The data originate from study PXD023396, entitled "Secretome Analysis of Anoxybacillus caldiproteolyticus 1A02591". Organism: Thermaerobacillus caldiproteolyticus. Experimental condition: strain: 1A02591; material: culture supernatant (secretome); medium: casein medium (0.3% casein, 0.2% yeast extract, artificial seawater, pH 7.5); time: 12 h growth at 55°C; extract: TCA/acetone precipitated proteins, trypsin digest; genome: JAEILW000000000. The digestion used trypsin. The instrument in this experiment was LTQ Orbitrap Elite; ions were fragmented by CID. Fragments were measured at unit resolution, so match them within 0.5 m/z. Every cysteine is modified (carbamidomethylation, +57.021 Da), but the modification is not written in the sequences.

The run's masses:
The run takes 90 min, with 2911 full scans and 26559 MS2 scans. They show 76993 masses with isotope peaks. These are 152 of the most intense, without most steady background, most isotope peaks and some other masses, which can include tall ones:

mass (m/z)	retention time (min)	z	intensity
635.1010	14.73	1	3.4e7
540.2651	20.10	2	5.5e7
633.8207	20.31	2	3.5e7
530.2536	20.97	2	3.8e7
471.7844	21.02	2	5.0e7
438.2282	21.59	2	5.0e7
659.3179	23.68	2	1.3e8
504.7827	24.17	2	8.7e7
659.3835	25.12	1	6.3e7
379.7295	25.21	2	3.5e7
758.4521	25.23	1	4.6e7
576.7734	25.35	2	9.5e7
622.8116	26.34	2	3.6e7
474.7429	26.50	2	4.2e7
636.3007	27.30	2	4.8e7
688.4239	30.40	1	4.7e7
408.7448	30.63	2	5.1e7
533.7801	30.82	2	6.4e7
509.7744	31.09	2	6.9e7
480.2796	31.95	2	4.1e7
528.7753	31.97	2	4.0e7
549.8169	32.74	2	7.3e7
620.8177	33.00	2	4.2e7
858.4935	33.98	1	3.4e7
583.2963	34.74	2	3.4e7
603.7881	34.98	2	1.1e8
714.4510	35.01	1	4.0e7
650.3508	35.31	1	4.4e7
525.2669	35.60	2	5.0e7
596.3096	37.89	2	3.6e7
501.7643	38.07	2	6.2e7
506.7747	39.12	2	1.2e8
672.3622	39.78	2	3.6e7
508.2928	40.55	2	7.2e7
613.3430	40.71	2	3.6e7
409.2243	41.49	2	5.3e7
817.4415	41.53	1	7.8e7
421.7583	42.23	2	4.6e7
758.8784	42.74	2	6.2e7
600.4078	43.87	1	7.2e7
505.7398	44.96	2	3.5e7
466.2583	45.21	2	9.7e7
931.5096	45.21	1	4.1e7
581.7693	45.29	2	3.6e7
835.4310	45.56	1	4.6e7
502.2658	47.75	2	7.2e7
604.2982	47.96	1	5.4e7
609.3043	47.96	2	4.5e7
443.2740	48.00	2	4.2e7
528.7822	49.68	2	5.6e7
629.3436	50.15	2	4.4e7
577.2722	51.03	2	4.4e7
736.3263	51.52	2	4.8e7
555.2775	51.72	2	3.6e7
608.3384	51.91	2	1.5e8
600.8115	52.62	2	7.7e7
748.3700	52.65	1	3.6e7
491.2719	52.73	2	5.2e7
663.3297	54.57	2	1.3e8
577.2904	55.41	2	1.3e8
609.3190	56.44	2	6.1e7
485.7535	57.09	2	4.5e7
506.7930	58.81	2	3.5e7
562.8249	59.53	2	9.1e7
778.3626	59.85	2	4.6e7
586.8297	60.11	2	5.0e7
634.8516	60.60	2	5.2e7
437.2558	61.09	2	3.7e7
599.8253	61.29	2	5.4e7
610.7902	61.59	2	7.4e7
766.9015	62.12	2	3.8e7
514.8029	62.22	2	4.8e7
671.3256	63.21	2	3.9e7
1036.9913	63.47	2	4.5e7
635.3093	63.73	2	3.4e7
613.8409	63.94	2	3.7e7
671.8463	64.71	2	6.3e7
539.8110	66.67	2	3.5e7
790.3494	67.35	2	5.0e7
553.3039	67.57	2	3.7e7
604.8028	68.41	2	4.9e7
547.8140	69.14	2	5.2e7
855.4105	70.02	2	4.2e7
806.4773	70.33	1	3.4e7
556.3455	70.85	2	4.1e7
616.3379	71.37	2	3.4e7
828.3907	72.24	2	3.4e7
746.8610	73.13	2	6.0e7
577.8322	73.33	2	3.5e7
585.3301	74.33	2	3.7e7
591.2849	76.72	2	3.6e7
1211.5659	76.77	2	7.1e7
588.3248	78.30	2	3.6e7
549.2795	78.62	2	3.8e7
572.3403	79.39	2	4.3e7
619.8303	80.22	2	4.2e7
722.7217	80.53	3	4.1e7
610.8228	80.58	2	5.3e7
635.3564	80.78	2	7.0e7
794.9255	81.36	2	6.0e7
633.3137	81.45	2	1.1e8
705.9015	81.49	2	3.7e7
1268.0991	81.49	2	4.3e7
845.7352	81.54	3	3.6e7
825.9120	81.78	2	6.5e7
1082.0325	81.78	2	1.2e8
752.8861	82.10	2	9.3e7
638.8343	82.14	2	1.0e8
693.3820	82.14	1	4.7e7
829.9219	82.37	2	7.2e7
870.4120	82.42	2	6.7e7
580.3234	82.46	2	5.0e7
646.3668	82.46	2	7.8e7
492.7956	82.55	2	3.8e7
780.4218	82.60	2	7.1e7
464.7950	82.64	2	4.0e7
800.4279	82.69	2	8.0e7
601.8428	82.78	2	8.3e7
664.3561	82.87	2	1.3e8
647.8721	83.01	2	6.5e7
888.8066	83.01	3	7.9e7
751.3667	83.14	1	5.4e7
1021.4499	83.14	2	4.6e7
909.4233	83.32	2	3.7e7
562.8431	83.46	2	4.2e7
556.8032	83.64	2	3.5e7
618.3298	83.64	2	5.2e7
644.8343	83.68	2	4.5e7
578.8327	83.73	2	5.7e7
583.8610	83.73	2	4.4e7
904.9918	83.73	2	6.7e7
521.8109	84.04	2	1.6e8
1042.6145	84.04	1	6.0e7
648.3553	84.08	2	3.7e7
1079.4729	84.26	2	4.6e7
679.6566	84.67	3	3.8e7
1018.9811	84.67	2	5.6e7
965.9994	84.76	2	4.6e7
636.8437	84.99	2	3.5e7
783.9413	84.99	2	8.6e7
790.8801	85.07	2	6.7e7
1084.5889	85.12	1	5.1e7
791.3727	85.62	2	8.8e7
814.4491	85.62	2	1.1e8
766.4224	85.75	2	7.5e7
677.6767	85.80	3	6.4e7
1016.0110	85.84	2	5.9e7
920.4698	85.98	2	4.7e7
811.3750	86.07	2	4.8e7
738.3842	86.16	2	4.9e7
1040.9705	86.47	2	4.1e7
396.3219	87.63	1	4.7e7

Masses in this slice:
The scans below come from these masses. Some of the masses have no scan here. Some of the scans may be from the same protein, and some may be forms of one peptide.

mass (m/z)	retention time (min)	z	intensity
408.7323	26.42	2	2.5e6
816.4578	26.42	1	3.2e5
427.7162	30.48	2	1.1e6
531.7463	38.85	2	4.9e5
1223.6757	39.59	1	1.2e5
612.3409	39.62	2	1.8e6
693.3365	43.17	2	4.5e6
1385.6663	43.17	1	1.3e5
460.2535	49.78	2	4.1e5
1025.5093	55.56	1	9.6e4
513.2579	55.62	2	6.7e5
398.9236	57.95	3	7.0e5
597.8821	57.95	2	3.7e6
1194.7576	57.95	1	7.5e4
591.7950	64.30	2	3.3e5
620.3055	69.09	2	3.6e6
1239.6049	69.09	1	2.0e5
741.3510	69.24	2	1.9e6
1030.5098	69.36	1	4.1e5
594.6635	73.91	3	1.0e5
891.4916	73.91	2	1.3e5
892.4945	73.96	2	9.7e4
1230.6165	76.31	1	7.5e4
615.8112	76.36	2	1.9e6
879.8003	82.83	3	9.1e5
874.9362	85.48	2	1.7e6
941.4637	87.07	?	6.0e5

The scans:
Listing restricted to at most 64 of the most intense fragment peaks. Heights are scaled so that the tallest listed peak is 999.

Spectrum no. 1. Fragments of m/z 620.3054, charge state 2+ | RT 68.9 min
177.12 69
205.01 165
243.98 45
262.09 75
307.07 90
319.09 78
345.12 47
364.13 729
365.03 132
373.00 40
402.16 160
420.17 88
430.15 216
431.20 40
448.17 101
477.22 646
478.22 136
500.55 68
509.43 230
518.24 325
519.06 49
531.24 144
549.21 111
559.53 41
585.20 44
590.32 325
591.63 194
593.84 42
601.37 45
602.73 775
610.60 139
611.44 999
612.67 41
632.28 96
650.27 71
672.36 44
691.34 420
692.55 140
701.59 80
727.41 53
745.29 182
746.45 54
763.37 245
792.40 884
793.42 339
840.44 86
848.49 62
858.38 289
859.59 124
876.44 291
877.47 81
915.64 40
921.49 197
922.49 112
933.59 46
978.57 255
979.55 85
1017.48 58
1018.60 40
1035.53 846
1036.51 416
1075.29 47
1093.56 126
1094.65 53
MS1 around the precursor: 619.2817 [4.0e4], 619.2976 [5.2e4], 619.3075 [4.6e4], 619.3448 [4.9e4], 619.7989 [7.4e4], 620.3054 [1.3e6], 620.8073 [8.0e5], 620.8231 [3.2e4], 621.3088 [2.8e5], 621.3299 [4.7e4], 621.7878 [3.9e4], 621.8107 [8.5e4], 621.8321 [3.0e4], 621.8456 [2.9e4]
Assigned peaks: y2 +CK (307.07), y3 +G (364.13), y4 +L (477.22), y5 +L (590.32), y6 +T (691.34), y7 +T (792.40), y8 +E (921.49), y9 +G (978.57), y10 +G (1035.53), y10²⁺ (518.24), b2 +GF (205.01), b3 +G (262.09), b4 +G (319.09), b5 +E (448.17), b6 +T (549.21), b7 +T (650.27), b8 +L (763.37), b9 +L (876.44), b10 +G (933.59), b11 +C (1093.56), y10-H2O (1017.48), y10-H2O²⁺ (509.43), b3-H2O (243.98), b5-H2O (430.15), b6-H2O (531.24), b7-H2O (632.28), b8-H2O (745.29), b9-H2O (858.38), a2 (177.12), a5 (420.17), a9 (848.49), precursor-H2O²⁺ (611.44), y3 isotope (365.03), b5-H2O isotope (431.20), y4 isotope (478.22), b8-H2O isotope (746.45), y7 isotope (793.42), b9 isotope (877.47), y8 isotope (922.49), y9 isotope (979.55), y10-H2O isotope (1018.60), y10 isotope (1036.51), b11 isotope (1094.65)
Putative peptide: GFGGETTLLGCK (99%)
Source protein: Fumarate hydratase class I (HNR31_003302, A0A7V9Z9D6, Thermaerobacillus caldiproteolyticus)

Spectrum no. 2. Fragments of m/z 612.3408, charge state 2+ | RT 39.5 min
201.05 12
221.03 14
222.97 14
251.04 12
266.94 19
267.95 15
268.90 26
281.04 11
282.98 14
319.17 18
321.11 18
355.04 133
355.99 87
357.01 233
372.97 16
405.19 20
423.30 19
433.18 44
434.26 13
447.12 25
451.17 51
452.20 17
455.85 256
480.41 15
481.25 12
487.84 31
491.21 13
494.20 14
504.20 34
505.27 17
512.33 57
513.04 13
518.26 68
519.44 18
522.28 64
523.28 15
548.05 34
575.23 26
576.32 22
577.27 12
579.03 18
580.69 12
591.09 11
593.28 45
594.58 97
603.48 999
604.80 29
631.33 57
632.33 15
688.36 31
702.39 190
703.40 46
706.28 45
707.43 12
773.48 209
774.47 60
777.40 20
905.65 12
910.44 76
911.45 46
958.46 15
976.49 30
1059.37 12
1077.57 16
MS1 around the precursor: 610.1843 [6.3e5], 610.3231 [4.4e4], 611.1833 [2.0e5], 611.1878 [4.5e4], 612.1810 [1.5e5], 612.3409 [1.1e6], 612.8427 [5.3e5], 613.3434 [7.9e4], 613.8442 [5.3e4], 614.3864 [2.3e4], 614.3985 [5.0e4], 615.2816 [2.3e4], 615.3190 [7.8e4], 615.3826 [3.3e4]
Assigned peaks: y5 (518.26), y6 +I (631.33), y7 +A (702.39), y8 +A (773.48), y9 +H (910.44), y9²⁺ (455.85), y10²⁺ +I (512.33), b4 (451.17), b5 +A (522.28), b6 +A (593.28), b7 +I (706.28), b10 +AQA (976.49), b4-H2O (433.18), b5-H2O (504.20), b6-H2O (575.23), b7-H2O (688.36), precursor-H2O²⁺ (603.48), b4-H2O isotope (434.26), b4 isotope (452.20), y5 isotope (519.44), b5 isotope (523.28), y6 isotope (632.33), y7 isotope (703.40), b7 isotope (707.43), y8 isotope (774.47), y9 isotope (911.45)
Putative peptide: EAIHAAIAQATK (99%)
Source protein: Fumarate hydratase class I (HNR31_003302, A0A7V9Z9D6, Thermaerobacillus caldiproteolyticus)

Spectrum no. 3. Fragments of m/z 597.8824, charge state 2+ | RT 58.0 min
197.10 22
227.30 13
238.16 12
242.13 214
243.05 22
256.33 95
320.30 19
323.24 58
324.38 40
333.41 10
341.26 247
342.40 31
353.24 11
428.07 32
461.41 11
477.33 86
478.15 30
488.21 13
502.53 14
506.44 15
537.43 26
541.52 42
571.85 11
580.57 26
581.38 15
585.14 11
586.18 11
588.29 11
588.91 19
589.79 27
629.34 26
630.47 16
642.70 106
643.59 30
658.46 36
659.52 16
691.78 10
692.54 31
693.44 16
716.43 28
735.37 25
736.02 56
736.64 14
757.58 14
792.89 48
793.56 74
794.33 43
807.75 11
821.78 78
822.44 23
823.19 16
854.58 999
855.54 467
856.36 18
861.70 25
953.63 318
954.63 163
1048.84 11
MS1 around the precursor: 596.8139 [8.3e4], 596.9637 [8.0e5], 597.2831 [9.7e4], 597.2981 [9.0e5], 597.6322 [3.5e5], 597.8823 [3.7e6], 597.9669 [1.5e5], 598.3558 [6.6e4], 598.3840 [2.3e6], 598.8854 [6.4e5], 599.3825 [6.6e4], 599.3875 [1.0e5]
Assigned peaks: y6 (658.46), y8 +PV (854.58), y9 +V (953.63), y9²⁺ (477.33), y10²⁺ +K (541.52), b2 +IK (242.13), b3 +V (341.26), b5 +PV (537.43), b3-H2O (323.24), y6 isotope (659.52), y8 isotope (855.54), y9 isotope (954.63)
Putative peptide: IKVPVGVNQIK (99%)
Source protein: Fumarate hydratase class I (HNR31_003302, A0A7V9Z9D6, Thermaerobacillus caldiproteolyticus)

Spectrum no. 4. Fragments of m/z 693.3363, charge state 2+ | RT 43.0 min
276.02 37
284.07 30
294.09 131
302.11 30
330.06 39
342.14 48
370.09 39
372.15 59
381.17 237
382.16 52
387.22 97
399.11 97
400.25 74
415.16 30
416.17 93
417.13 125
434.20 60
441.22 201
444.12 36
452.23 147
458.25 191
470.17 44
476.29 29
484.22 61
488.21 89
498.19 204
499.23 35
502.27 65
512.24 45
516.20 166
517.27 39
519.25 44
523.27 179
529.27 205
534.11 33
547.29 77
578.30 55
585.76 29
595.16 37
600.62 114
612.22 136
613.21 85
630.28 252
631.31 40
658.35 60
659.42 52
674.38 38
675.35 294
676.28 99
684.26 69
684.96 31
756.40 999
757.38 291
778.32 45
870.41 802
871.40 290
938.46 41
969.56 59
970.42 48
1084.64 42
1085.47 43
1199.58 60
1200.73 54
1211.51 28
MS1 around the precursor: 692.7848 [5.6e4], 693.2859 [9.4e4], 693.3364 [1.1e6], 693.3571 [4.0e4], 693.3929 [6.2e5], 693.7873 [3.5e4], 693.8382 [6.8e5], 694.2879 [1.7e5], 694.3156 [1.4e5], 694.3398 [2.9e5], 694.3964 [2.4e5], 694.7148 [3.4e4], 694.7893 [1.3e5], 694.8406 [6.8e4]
Assigned peaks: y3 +QLR (416.17), y6 +PNE (756.40), y7 +N (870.41), y8 +V (969.56), y9 +D (1084.64), y10 +D (1199.58), b3 +SVD (302.11), b4 +D (417.13), b5 +V (516.20), b6 +N (630.28), b9 +PNE (970.42), b11 +QL (1211.51), b3-H2O (284.07), b4-H2O (399.11), b5-H2O (498.19), b6-H2O (612.22), a5 (488.21), precursor-H2O²⁺ (684.26), b5 isotope (517.27), b6 isotope (631.31), y6 isotope (757.38), y7 isotope (871.40), y10 isotope (1200.73)
Putative peptide: SVDDVNPNEQLR (99%)
Source protein: Fumarate hydratase class I (HNR31_003302, A0A7V9Z9D6, Thermaerobacillus caldiproteolyticus)

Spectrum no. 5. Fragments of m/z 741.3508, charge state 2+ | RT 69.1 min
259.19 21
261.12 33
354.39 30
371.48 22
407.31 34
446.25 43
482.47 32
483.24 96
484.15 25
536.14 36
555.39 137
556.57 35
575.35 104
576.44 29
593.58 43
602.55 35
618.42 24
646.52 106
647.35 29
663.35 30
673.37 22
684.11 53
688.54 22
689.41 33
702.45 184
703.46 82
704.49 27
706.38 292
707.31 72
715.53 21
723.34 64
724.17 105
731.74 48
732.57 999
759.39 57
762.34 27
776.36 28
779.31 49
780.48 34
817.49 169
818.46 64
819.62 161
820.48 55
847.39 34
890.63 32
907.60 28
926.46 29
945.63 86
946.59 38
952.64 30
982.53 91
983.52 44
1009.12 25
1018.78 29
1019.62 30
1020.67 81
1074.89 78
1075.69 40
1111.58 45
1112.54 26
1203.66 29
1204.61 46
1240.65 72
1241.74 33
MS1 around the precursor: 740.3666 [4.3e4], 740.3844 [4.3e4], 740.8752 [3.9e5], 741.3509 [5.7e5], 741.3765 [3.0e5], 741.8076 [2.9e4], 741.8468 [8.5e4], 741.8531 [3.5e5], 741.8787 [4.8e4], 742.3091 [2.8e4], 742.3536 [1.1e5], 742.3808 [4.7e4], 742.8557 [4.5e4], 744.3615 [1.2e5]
Assigned peaks: y2 +NK (261.12), y4 +NA (446.25), y5 +E (575.35), y6 +M (706.38), y7 +I (819.62), y8 +Y (982.53), y9 +E (1111.58), y10 +E (1240.65), b5 (663.35), b6 +I (776.36), b7 +M (907.60), y6-NH3 (689.41), b4-NH3 (483.24), b6-NH3 (759.39), b10-H2O (1203.66), b10-NH3 (1204.61), precursor-H2O²⁺ (732.57), b4-NH3 isotope (484.15), y5 isotope (576.44), y6 isotope (707.31), y7 isotope (820.48), y8 isotope (983.52), y9 isotope (1112.54), y10 isotope (1241.74)
Putative peptide: QLEEYIMENANK (99%)
Source protein: Fumarate hydratase class I (HNR31_003302, A0A7V9Z9D6, Thermaerobacillus caldiproteolyticus)

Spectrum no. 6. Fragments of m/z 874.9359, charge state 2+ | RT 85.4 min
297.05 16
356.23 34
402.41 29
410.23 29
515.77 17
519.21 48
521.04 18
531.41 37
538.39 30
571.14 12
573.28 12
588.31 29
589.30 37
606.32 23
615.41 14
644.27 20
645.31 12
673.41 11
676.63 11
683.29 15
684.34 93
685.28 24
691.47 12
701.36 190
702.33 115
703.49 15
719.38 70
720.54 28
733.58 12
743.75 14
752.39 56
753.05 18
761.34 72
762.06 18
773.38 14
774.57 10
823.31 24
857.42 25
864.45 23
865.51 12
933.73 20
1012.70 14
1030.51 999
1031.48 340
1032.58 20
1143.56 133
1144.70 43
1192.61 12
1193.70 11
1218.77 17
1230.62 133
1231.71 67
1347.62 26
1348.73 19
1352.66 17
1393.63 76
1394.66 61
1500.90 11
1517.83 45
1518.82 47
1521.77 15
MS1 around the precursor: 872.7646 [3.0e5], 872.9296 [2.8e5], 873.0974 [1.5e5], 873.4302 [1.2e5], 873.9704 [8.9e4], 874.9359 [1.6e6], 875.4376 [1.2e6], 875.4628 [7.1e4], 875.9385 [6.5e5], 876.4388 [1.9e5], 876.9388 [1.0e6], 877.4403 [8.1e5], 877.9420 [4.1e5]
Assigned peaks: y4 (402.41), y5 +E (531.41), y9 (1030.51), y10 +L (1143.56), y11 +S (1230.62), y12 +Y (1393.63), y13²⁺ +Q (761.34), b3 +NIQ (356.23), b4 +Y (519.21), b5 +S (606.32), b6 +L (719.38), b11 (1347.62), b13 +GL (1517.83), y13-H2O²⁺ (752.39), b5-H2O (588.31), b5-NH3 (589.30), b6-H2O (701.36), b6 isotope (720.54), y9 isotope (1031.48), y10 isotope (1144.70), y11 isotope (1231.71), b11 isotope (1348.73), y12 isotope (1394.66), b13 isotope (1518.82)
Putative peptide: NIQYSLPCELEGLGR (99%)
Source protein: Fumarate hydratase class I (HNR31_003302, A0A7V9Z9D6, Thermaerobacillus caldiproteolyticus)

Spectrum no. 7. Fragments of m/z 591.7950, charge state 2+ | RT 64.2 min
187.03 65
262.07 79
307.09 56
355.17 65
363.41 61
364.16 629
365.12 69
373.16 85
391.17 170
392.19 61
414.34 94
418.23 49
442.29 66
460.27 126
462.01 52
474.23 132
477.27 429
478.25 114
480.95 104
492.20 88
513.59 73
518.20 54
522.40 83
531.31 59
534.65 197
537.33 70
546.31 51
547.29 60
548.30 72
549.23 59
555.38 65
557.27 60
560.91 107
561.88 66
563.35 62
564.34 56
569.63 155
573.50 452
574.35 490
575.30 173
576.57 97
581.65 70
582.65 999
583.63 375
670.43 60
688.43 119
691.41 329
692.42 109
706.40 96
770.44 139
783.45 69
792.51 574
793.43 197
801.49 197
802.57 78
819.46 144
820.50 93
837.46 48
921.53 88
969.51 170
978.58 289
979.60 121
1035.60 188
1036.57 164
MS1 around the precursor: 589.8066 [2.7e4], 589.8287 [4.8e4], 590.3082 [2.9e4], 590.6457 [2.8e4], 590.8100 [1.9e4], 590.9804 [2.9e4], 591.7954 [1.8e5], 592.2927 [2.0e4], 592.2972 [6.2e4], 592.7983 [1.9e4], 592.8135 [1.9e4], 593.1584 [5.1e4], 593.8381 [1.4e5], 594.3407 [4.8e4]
Against scan 1, the neutral mass is about 57.02 Da lighter. The peaks in common include that scan's y3, y4, y6, y7, y8, y9, y10 and y10²⁺. Moved by the same mass: scan 1's b4 to 262.07 (b3 here), b5 to 391.17 (b4 here), b6 to 492.20 (b5 here), b8 to 706.40 (b7 here), b9 to 819.46 (b8 here).
Assigned peaks: y2 +CK (307.09), y3 +G (364.16), y4 +L (477.27), y6 +TL (691.41), y7 +T (792.51), y8 +E (921.53), y9 +G (978.58), y10 +G (1035.60), y10²⁺ (518.20), b3 +FGG (262.07), b4 +E (391.17), b5 +T (492.20), b7 +TL (706.40), b8 +L (819.46), y4-NH3 (460.27), y9-H2O²⁺ (480.95), b2-H2O (187.03), b4-H2O (373.16), b5-H2O (474.23), b7-H2O (688.43), b8-H2O (801.49), precursor-H2O²⁺ (582.65), y3 isotope (365.12), b4 isotope (392.19), y4 isotope (478.25), y6 isotope (692.42), y7 isotope (793.43), b8-H2O isotope (802.57), b8 isotope (820.50), y9 isotope (979.60)
Putative peptide: FGGETTLLGCK (99%)
Source protein: Fumarate hydratase class I (HNR31_003302, A0A7V9Z9D6, Thermaerobacillus caldiproteolyticus)

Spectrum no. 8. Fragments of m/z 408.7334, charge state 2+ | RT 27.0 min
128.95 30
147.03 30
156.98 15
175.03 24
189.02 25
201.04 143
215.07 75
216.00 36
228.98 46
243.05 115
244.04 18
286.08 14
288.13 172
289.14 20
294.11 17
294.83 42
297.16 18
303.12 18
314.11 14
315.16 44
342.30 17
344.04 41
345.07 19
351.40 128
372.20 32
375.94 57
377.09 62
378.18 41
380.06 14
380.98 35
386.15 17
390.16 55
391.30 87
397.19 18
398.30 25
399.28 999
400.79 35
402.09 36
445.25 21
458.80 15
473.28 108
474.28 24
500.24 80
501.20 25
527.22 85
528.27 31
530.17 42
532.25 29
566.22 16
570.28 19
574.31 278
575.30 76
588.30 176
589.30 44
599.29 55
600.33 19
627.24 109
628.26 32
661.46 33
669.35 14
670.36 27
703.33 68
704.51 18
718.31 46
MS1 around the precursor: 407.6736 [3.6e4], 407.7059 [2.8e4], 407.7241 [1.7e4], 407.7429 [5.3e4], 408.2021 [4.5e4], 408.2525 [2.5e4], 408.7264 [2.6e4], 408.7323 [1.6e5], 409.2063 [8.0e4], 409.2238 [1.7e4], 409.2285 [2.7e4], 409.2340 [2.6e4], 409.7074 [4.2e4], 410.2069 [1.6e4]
Assigned peaks: y1 +K (147.03), y4 +GIR (473.28), y5 +D (588.30), y6²⁺ +L (351.40), b2 +DL (228.98), b3 +D (344.04), b6 +GIR (670.36), y3-H2O (398.30), a2 (201.04), y4 isotope (474.28), y5 isotope (589.30)
Putative peptide: DLDGIRK (85%)
Source protein: Fumarate hydratase class I (HNR31_003302, A0A7V9Z9D6, Thermaerobacillus caldiproteolyticus)

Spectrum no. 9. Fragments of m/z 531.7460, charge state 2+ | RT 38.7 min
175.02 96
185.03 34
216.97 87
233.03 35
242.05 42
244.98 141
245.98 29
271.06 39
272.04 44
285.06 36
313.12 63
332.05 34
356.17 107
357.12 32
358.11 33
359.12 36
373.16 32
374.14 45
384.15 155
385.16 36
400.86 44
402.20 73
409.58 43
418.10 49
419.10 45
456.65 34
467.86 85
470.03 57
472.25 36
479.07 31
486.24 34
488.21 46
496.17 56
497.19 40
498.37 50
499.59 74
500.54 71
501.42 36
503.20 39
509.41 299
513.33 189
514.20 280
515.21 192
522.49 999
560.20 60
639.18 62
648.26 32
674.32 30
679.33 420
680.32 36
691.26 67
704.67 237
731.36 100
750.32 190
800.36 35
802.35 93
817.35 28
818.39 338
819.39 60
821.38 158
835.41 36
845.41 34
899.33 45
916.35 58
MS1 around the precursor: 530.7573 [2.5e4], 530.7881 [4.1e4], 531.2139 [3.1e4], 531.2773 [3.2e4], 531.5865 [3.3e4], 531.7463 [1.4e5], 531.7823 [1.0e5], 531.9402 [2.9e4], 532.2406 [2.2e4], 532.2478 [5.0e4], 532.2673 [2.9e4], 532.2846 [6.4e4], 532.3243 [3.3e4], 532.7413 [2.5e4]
Assigned peaks: y3 +QVK (374.14), y4 +W (560.20), y5 +N (674.32), y6 +G (731.36), y7 +S (818.39), b2 +DE (244.98), b3 +S (332.05), b5 +GN (503.20), b7 +WQ (817.35), b8 +V (916.35), y3-H2O (356.17), b8-NH3 (899.33), a2 (216.97), precursor-H2O²⁺ (522.49), y7 isotope (819.39)
Putative peptide: DESGNWQVK (99%)
Source protein: Fumarate hydratase class I (HNR31_003302, A0A7V9Z9D6, Thermaerobacillus caldiproteolyticus)

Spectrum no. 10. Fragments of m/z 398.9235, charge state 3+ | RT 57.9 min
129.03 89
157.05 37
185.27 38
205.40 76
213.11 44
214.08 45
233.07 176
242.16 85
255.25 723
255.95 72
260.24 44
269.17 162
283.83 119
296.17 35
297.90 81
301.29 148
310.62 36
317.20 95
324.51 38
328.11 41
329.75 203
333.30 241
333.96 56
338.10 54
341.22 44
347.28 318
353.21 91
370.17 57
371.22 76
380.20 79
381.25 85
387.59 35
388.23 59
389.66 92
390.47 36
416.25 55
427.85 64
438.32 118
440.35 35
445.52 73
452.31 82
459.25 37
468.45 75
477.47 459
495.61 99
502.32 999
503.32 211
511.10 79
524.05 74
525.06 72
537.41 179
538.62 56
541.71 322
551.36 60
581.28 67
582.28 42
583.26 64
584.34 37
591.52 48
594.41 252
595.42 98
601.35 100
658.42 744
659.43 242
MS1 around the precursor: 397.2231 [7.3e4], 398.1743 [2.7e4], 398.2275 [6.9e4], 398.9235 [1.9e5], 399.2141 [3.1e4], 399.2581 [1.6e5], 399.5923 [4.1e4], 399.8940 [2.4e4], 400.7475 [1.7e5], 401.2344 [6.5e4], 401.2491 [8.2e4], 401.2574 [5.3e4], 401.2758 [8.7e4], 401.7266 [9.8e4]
The same neutral mass as scan 3, in a different charge state and at about the same time. Shared peaks include scan 3's b2, b3, b5, y6, y9²⁺ and y10²⁺.
Assigned peaks: y2 +IK (260.24), y3 +Q (388.23), y4 +N (502.32), y5 +V (601.35), y5²⁺ (301.29), y6 +G (658.42), y6²⁺ (329.75), y8²⁺ +PV (427.85), y9²⁺ +V (477.47), y10²⁺ +K (541.71), b2 +IK (242.16), b3 +V (341.22), b4 +P (438.32), b5 +V (537.41), b5²⁺ (269.17), b6 +G (594.41), b6²⁺ (297.90), b7²⁺ +V (347.28), y1-H2O (129.03), y4 isotope (503.32), b6 isotope (595.42), y6 isotope (659.43)
Putative peptide: IKVPVGVNQIK (99%)
Source protein: Fumarate hydratase class I (HNR31_003302, A0A7V9Z9D6, Thermaerobacillus caldiproteolyticus)

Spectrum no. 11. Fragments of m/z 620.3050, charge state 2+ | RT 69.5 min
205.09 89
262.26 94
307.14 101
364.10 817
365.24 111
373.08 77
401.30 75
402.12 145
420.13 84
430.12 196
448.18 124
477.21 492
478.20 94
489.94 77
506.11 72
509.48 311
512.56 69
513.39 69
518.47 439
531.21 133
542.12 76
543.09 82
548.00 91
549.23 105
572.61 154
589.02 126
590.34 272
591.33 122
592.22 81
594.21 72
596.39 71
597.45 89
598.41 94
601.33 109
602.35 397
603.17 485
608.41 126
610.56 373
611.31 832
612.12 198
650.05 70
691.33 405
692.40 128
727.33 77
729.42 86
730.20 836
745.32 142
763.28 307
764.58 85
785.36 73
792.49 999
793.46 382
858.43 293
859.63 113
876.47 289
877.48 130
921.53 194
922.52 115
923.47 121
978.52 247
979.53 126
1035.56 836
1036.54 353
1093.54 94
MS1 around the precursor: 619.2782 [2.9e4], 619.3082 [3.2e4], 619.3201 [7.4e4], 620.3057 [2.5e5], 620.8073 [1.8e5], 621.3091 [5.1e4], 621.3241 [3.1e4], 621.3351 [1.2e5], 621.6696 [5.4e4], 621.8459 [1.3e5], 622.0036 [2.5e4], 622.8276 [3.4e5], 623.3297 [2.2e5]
Same precursor as scan 1. Recurring here: scan 1's y4, y5, y6, y7, y8, y9, y10 and y10²⁺.
Assigned peaks: y2 +CK (307.14), y3 +G (364.10), y4 +L (477.21), y5 +L (590.34), y6 +T (691.33), y7 +T (792.49), y8 +E (921.53), y9 +G (978.52), y9²⁺ (489.94), y10 +G (1035.56), y10²⁺ (518.47), b2 +GF (205.09), b3 +G (262.26), b5 +GE (448.18), b6 +T (549.23), b8 +TL (763.28), b9 +L (876.47), b11 +GC (1093.54), b5-H2O (430.12), b6-H2O (531.21), b8-H2O (745.32), b9-H2O (858.43), a5 (420.13), precursor-H2O²⁺ (611.31), y3 isotope (365.24), y4 isotope (478.20), y5 isotope (591.33), y6 isotope (692.40), y7 isotope (793.46), b9 isotope (877.48), y8 isotope (922.52), y9 isotope (979.53), y10 isotope (1036.54)
Putative peptide: GFGGETTLLGCK (99%)
Source protein: Fumarate hydratase class I (HNR31_003302, A0A7V9Z9D6, Thermaerobacillus caldiproteolyticus)

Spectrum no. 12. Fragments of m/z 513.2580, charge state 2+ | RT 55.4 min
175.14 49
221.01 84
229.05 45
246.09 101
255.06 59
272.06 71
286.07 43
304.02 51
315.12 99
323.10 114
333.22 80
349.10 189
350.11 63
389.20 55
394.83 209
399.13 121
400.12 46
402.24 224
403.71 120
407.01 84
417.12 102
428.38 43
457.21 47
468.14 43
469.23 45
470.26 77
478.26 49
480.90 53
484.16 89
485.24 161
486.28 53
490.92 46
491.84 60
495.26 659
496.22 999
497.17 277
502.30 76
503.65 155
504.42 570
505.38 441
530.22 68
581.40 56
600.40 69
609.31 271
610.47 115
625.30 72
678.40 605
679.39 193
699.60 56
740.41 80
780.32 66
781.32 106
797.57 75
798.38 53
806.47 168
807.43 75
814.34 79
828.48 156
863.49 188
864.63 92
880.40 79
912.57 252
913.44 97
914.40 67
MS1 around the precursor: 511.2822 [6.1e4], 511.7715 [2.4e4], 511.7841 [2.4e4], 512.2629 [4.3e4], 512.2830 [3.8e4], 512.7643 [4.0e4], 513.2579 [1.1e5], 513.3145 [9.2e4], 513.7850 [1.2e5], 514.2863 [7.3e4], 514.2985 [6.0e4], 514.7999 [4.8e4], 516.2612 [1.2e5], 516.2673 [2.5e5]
Assigned peaks: y1 +R (175.14), y3 +TG (333.22), y4 +Y (496.22), y5 +I (609.31), y6 +M (740.41), y7 +G (797.57), y8 +N(deam) (912.57), b2 +IN(deam) (229.05), b3 +G (286.07), b4 +M (417.12), b5 +I (530.22), y3-H2O (315.12), y4-H2O (478.26), y7-NH3 (780.32), a4 (389.20), b4-H2O or y7²⁺ (399.13), precursor-H2O²⁺ (504.42), y4 isotope (497.17), y5 isotope (610.47), y8 isotope (913.44)
Putative peptide: IN(deam)GMIYTGR (98%)
Source protein: Fumarate hydratase class I (HNR31_003302, A0A7V9Z9D6, Thermaerobacillus caldiproteolyticus)

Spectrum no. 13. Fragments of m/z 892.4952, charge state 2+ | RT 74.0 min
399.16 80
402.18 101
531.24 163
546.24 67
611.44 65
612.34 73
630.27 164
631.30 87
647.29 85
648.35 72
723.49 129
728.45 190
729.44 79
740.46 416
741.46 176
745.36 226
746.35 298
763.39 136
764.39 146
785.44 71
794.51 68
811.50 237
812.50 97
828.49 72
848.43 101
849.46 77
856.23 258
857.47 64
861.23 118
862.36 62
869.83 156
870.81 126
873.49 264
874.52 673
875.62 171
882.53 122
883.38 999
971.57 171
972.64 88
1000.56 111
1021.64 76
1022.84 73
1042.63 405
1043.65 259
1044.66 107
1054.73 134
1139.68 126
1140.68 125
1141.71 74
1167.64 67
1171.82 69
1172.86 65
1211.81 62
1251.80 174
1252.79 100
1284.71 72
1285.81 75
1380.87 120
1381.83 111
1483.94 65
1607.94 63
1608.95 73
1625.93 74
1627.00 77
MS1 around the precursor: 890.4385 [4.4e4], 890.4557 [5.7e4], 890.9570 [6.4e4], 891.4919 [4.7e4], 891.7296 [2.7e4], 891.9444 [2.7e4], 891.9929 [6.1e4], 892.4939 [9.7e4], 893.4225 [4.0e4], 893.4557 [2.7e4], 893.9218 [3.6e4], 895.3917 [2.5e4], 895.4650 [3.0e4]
Assigned peaks: y3 +QVR (402.18), y4 +E (531.24), y7 +LTE (874.52), y8 +P (971.57), y9 +A (1042.63), y11 +LE (1284.71), y14 +EIV (1625.93), b3 +REI (399.16), b5 +VL (611.44), b6 +E (740.46), b7 +A (811.50), b9 +PL (1021.64), b11 +TE (1251.80), b12 +E (1380.87), y14-NH3 (1608.95), b6-NH3 (723.49), b7-NH3 (794.51), precursor-H2O²⁺ (882.53), precursor-NH3²⁺ (883.38), b6 isotope (741.46), b7 isotope (812.50), y7 isotope (875.62), y8 isotope (972.64), y9 isotope (1043.65), b11 isotope (1252.79), b12 isotope (1381.83), y14 isotope (1627.00)
Putative peptide: REIVLEAPLTEEQVR selected as M+2 (99%)
Source protein: Fumarate hydratase class I (HNR31_003302, A0A7V9Z9D6, Thermaerobacillus caldiproteolyticus)

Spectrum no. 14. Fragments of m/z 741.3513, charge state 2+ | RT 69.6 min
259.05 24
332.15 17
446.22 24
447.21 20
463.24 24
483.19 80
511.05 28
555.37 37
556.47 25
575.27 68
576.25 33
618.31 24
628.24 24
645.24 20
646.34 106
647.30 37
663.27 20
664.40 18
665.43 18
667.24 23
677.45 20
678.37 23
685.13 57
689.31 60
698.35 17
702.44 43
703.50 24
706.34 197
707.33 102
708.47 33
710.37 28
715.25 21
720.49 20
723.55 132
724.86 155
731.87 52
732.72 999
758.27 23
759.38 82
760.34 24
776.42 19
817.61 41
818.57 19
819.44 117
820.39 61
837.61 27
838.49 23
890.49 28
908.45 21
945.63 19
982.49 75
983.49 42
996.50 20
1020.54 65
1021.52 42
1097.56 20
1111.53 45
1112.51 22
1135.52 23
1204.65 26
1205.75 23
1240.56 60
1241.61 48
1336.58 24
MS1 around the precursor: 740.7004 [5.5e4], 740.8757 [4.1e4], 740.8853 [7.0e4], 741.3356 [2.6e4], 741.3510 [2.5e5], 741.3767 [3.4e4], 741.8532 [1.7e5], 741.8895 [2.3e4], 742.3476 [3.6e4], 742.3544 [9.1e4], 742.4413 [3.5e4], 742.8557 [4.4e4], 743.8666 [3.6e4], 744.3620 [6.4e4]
Same precursor as scan 5. The peaks in common include that scan's b6, y4, y5, y6, y7, y8, y9 and y10.
Assigned peaks: y3 +ANK (332.15), y4 +N (446.22), y5 +E (575.27), y6 +M (706.34), y7 +I (819.44), y8 +Y (982.49), y9 +E (1111.53), y10 +E (1240.56), b5 (663.27), b6 +I (776.42), y6-NH3 (689.31), y11-NH3 (1336.58), b4-NH3 (483.19), b5-NH3 (646.34), b6-NH3 (759.38), b7-NH3 (890.49), b10-NH3 (1204.65), precursor-H2O²⁺ (732.72), y5 isotope (576.25), b5-NH3 isotope (647.30), y6 isotope (707.33), b6-NH3 isotope (760.34), y7 isotope (820.39), y8 isotope (983.49), y9 isotope (1112.51), b10-NH3 isotope (1205.75), y10 isotope (1241.61)
Putative peptide: QLEEYIMENANK (99%)
Source protein: Fumarate hydratase class I (HNR31_003302, A0A7V9Z9D6, Thermaerobacillus caldiproteolyticus)

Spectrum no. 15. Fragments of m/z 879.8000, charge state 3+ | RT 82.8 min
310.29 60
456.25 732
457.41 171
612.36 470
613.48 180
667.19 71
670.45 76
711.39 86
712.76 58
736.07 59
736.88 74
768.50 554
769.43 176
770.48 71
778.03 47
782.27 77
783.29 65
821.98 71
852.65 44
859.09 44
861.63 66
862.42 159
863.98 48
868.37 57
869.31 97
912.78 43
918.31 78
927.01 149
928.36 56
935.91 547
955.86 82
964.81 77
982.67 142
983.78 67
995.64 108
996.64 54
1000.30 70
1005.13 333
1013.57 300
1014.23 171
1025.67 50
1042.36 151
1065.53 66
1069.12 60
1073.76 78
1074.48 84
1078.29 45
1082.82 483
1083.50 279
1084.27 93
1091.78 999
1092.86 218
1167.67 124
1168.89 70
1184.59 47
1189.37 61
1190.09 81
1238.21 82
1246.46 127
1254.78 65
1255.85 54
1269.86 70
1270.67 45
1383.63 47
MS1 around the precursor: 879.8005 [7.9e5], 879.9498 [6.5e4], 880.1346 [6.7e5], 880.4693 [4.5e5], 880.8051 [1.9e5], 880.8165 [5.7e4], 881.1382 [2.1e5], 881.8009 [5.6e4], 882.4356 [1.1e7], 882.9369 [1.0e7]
Assigned peaks: y4 (456.25), y6 +GV (612.36), y7 +V (711.39), y8 +G (768.50), y10 +NL (995.64), y12 +GD (1167.67), y13 +S (1254.78), y16²⁺ +GEN (778.03), y19²⁺ +SLT (928.36), y24²⁺ (1184.59), b7 (782.27), b8 +S (869.31), b10 +LT (1083.50), b13 +GEN (1383.63), b16²⁺ +SGD (821.98), b18²⁺ +NL (935.91), b20²⁺ +GV (1013.57), b21²⁺ +G (1042.36), b22²⁺ +V (1091.78), b24²⁺ +PV (1190.09), b25²⁺ +I (1246.46), b10-H2O (1065.53), y4 isotope (457.41), y6 isotope (613.48), y8 isotope (769.43), y10 isotope (996.64), y13 isotope (1255.85)
Putative peptide: LRPNSVDSLTGENSGDNLGVGVPVIK (99%)
Source protein: Fumarate hydratase class I (HNR31_003302, A0A7V9Z9D6, Thermaerobacillus caldiproteolyticus)

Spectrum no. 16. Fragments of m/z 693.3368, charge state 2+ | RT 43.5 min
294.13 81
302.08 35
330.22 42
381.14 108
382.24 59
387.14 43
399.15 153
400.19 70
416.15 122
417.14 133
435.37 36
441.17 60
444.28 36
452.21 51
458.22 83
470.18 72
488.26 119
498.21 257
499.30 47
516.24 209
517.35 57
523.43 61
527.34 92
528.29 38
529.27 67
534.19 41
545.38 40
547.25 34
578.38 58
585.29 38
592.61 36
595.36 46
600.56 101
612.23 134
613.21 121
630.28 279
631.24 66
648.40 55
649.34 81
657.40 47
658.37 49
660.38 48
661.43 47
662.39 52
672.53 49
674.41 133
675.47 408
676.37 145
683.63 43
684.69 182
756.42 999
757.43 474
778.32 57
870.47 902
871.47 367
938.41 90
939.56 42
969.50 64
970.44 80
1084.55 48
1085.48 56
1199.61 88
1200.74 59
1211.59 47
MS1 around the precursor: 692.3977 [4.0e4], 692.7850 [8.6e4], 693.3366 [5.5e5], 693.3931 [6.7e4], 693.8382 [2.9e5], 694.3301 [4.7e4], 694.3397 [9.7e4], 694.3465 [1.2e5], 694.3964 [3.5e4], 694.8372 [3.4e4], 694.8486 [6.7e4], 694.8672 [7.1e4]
The same precursor as scan 4. Shared peaks include that scan's b9, b11, y3, y6, y7, y8, y9 and y10.
Assigned peaks: y3 +QLR (416.15), y4 +E (545.38), y6 +PN (756.42), y7 +N (870.47), y8 +V (969.50), y9 +D (1084.55), y10 +D (1199.61), y10²⁺ (600.56), b3 +SVD (302.08), b4 +D (417.14), b5 +V (516.24), b6 +N (630.28), b9 +PNE (970.44), b11 +QL (1211.59), y4-H2O (527.34), b4-H2O (399.15), b5-H2O (498.21), b6-H2O (612.23), a5 (488.26), b5-H2O isotope (499.30), b5 isotope (517.35), b6 isotope (631.24), y6 isotope (757.43), y7 isotope (871.47), y10 isotope (1200.74)
Putative peptide: SVDDVNPNEQLR (99%)
Source protein: Fumarate hydratase class I (HNR31_003302, A0A7V9Z9D6, Thermaerobacillus caldiproteolyticus)

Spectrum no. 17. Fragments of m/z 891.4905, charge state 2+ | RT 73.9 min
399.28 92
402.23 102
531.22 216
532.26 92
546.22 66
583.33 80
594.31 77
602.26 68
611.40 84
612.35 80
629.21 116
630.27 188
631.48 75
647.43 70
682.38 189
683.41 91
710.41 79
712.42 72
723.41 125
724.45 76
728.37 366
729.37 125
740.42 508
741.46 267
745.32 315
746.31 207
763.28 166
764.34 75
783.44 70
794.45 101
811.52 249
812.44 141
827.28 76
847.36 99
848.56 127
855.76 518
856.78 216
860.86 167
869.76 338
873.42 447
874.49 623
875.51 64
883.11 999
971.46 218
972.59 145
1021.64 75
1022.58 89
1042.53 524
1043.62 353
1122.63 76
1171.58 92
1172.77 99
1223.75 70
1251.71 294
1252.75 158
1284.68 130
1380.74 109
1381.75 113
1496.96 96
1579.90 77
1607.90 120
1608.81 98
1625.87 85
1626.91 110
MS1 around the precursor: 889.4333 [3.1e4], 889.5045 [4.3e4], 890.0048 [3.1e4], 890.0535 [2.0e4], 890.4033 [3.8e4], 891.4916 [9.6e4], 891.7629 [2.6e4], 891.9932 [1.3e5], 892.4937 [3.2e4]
Assigned peaks: y3 +QVR (402.23), y4 +E (531.22), y7 +LTE (874.49), y8 +P (971.46), y9 +A (1042.53), y10 +E (1171.58), y11 +L (1284.68), y13 +IV (1496.96), y14 +E (1625.87), b3 +REI (399.28), b5 +VL (611.40), b6 +E (740.42), b7 +A (811.52), b9 +PL (1021.64), b10 +T (1122.63), b11 +E (1251.71), b12 +E (1380.74), b14 +QV (1607.90), b5-NH3 (594.31), b6-NH3 (723.41), b7-NH3 (794.45), a5 (583.33), a6 (712.42), a7 (783.44), a11 (1223.75), a14 (1579.90), y4 isotope (532.26), b6-NH3 isotope (724.45), b6 isotope (741.46), b7 isotope (812.44), y7 isotope (875.51), y8 isotope (972.59), y9 isotope (1043.62), b11 isotope (1252.75), b12 isotope (1381.75)
Putative peptide: REIVLEAPLTEEQVR (99%)
Source protein: Fumarate hydratase class I (HNR31_003302, A0A7V9Z9D6, Thermaerobacillus caldiproteolyticus)

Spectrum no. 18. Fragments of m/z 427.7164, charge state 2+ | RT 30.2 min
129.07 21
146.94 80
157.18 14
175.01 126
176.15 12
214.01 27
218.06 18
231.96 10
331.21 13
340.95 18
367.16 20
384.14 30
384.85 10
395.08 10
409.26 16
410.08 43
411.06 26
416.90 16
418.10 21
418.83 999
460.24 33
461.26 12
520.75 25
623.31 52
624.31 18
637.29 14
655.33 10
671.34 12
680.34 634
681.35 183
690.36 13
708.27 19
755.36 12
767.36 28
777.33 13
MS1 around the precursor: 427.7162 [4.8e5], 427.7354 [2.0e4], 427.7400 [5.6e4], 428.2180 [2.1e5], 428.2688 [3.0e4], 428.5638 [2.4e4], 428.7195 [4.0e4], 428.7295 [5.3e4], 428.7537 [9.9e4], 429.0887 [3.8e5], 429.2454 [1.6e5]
Assigned peaks: y3 +LAK (331.21), y4 +E (460.24), y5 +Y (623.31), y6 +G (680.34), y7 +S (767.36), y7²⁺ (384.14), b2 +SS (175.01), b4 +GY (395.08), b6 +EL (637.29), b7 +A (708.27), y1-H2O (129.07), b3-H2O (214.01), a4 (367.16), y1 or a2 (146.94), precursor-H2O²⁺ (418.83), y4 isotope (461.26), y5 isotope (624.31), y6 isotope (681.35)
Putative peptide: SSGYELAK (99%)
Source protein: Fumarate hydratase class I (HNR31_003302, A0A7V9Z9D6, Thermaerobacillus caldiproteolyticus)

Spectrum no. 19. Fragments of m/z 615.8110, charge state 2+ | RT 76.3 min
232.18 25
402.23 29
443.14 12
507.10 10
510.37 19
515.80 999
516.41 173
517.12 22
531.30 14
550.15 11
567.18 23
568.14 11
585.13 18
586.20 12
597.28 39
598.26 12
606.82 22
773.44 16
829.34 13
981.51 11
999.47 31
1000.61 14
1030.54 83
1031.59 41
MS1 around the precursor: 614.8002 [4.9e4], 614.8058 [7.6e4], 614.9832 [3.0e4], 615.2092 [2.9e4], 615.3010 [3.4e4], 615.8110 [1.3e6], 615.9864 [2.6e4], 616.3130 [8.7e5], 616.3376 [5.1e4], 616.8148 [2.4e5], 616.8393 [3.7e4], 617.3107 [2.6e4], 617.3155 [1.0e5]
Against scan 6, this peptide measures about 518.25 Da lighter. Shared peaks include scan 6's y4 and y9. Shifted by that mass: scan 6's b11 to 829.34 (b7 here), b13 to 999.47 (b9 here).
Assigned peaks: y2 +GR (232.18), y4 +GL (402.23), y9 (1030.54), y9²⁺ (515.80), b7 (829.34), b9 +GL (999.47), b9-H2O (981.51), precursor-H2O²⁺ (606.82), b9 isotope (1000.61), y9 isotope (1031.59)
Putative peptide: SLPCELEGLGR (99%)
Source protein: Fumarate hydratase class I (HNR31_003302, A0A7V9Z9D6, Thermaerobacillus caldiproteolyticus)

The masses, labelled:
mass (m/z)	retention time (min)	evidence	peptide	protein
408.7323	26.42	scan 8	DLDGIRK	Fumarate hydratase class I (A0A7V9Z9D6)
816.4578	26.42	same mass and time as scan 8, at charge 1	DLDGIRK	Fumarate hydratase class I (A0A7V9Z9D6)
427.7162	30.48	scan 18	SSGYELAK	Fumarate hydratase class I (A0A7V9Z9D6)
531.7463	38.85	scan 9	DESGNWQVK	Fumarate hydratase class I (A0A7V9Z9D6)
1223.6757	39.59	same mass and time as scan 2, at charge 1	EAIHAAIAQATK	Fumarate hydratase class I (A0A7V9Z9D6)
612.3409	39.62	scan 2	EAIHAAIAQATK	Fumarate hydratase class I (A0A7V9Z9D6)
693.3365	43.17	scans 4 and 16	SVDDVNPNEQLR	Fumarate hydratase class I (A0A7V9Z9D6)
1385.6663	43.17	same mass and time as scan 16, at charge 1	SVDDVNPNEQLR	Fumarate hydratase class I (A0A7V9Z9D6)
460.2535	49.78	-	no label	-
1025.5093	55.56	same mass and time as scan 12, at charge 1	IN(deam)GMIYTGR	Fumarate hydratase class I (A0A7V9Z9D6)
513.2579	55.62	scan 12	IN(deam)GMIYTGR	Fumarate hydratase class I (A0A7V9Z9D6)
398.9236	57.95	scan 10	IKVPVGVNQIK	Fumarate hydratase class I (A0A7V9Z9D6)
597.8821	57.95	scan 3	IKVPVGVNQIK	Fumarate hydratase class I (A0A7V9Z9D6)
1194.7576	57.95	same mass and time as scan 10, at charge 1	IKVPVGVNQIK	Fumarate hydratase class I (A0A7V9Z9D6)
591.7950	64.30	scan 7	FGGETTLLGCK	Fumarate hydratase class I (A0A7V9Z9D6)
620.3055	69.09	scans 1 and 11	GFGGETTLLGCK	Fumarate hydratase class I (A0A7V9Z9D6)
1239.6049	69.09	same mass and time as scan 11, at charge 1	GFGGETTLLGCK	Fumarate hydratase class I (A0A7V9Z9D6)
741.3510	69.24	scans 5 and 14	QLEEYIMENANK	Fumarate hydratase class I (A0A7V9Z9D6)
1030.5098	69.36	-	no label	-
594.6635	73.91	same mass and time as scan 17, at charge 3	REIVLEAPLTEEQVR	Fumarate hydratase class I (A0A7V9Z9D6)
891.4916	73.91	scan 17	REIVLEAPLTEEQVR	Fumarate hydratase class I (A0A7V9Z9D6)
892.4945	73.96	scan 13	REIVLEAPLTEEQVR selected as M+2	Fumarate hydratase class I (A0A7V9Z9D6)
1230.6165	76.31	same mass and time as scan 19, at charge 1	SLPCELEGLGR	Fumarate hydratase class I (A0A7V9Z9D6)
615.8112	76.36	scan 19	SLPCELEGLGR	Fumarate hydratase class I (A0A7V9Z9D6)
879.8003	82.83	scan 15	LRPNSVDSLTGENSGDNLGVGVPVIK	Fumarate hydratase class I (A0A7V9Z9D6)
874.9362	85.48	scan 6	NIQYSLPCELEGLGR	Fumarate hydratase class I (A0A7V9Z9D6)
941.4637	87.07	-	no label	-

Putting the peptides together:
- Scans 1, 2, 3, 4, 5, 6, 7, 8, 9, 10, 11, 12, 13, 14, 15, 16, 17, 18 and 19: 14 peptides of Fumarate hydratase class I (HNR31_003302, A0A7V9Z9D6, Thermaerobacillus caldiproteolyticus). These scans cover residues 72-82, 85-96, 100-125, 149-163, 167-173, 201-208, 214-237, 244-255, 323-337, 347-355 and 386-394 of its 515 residues.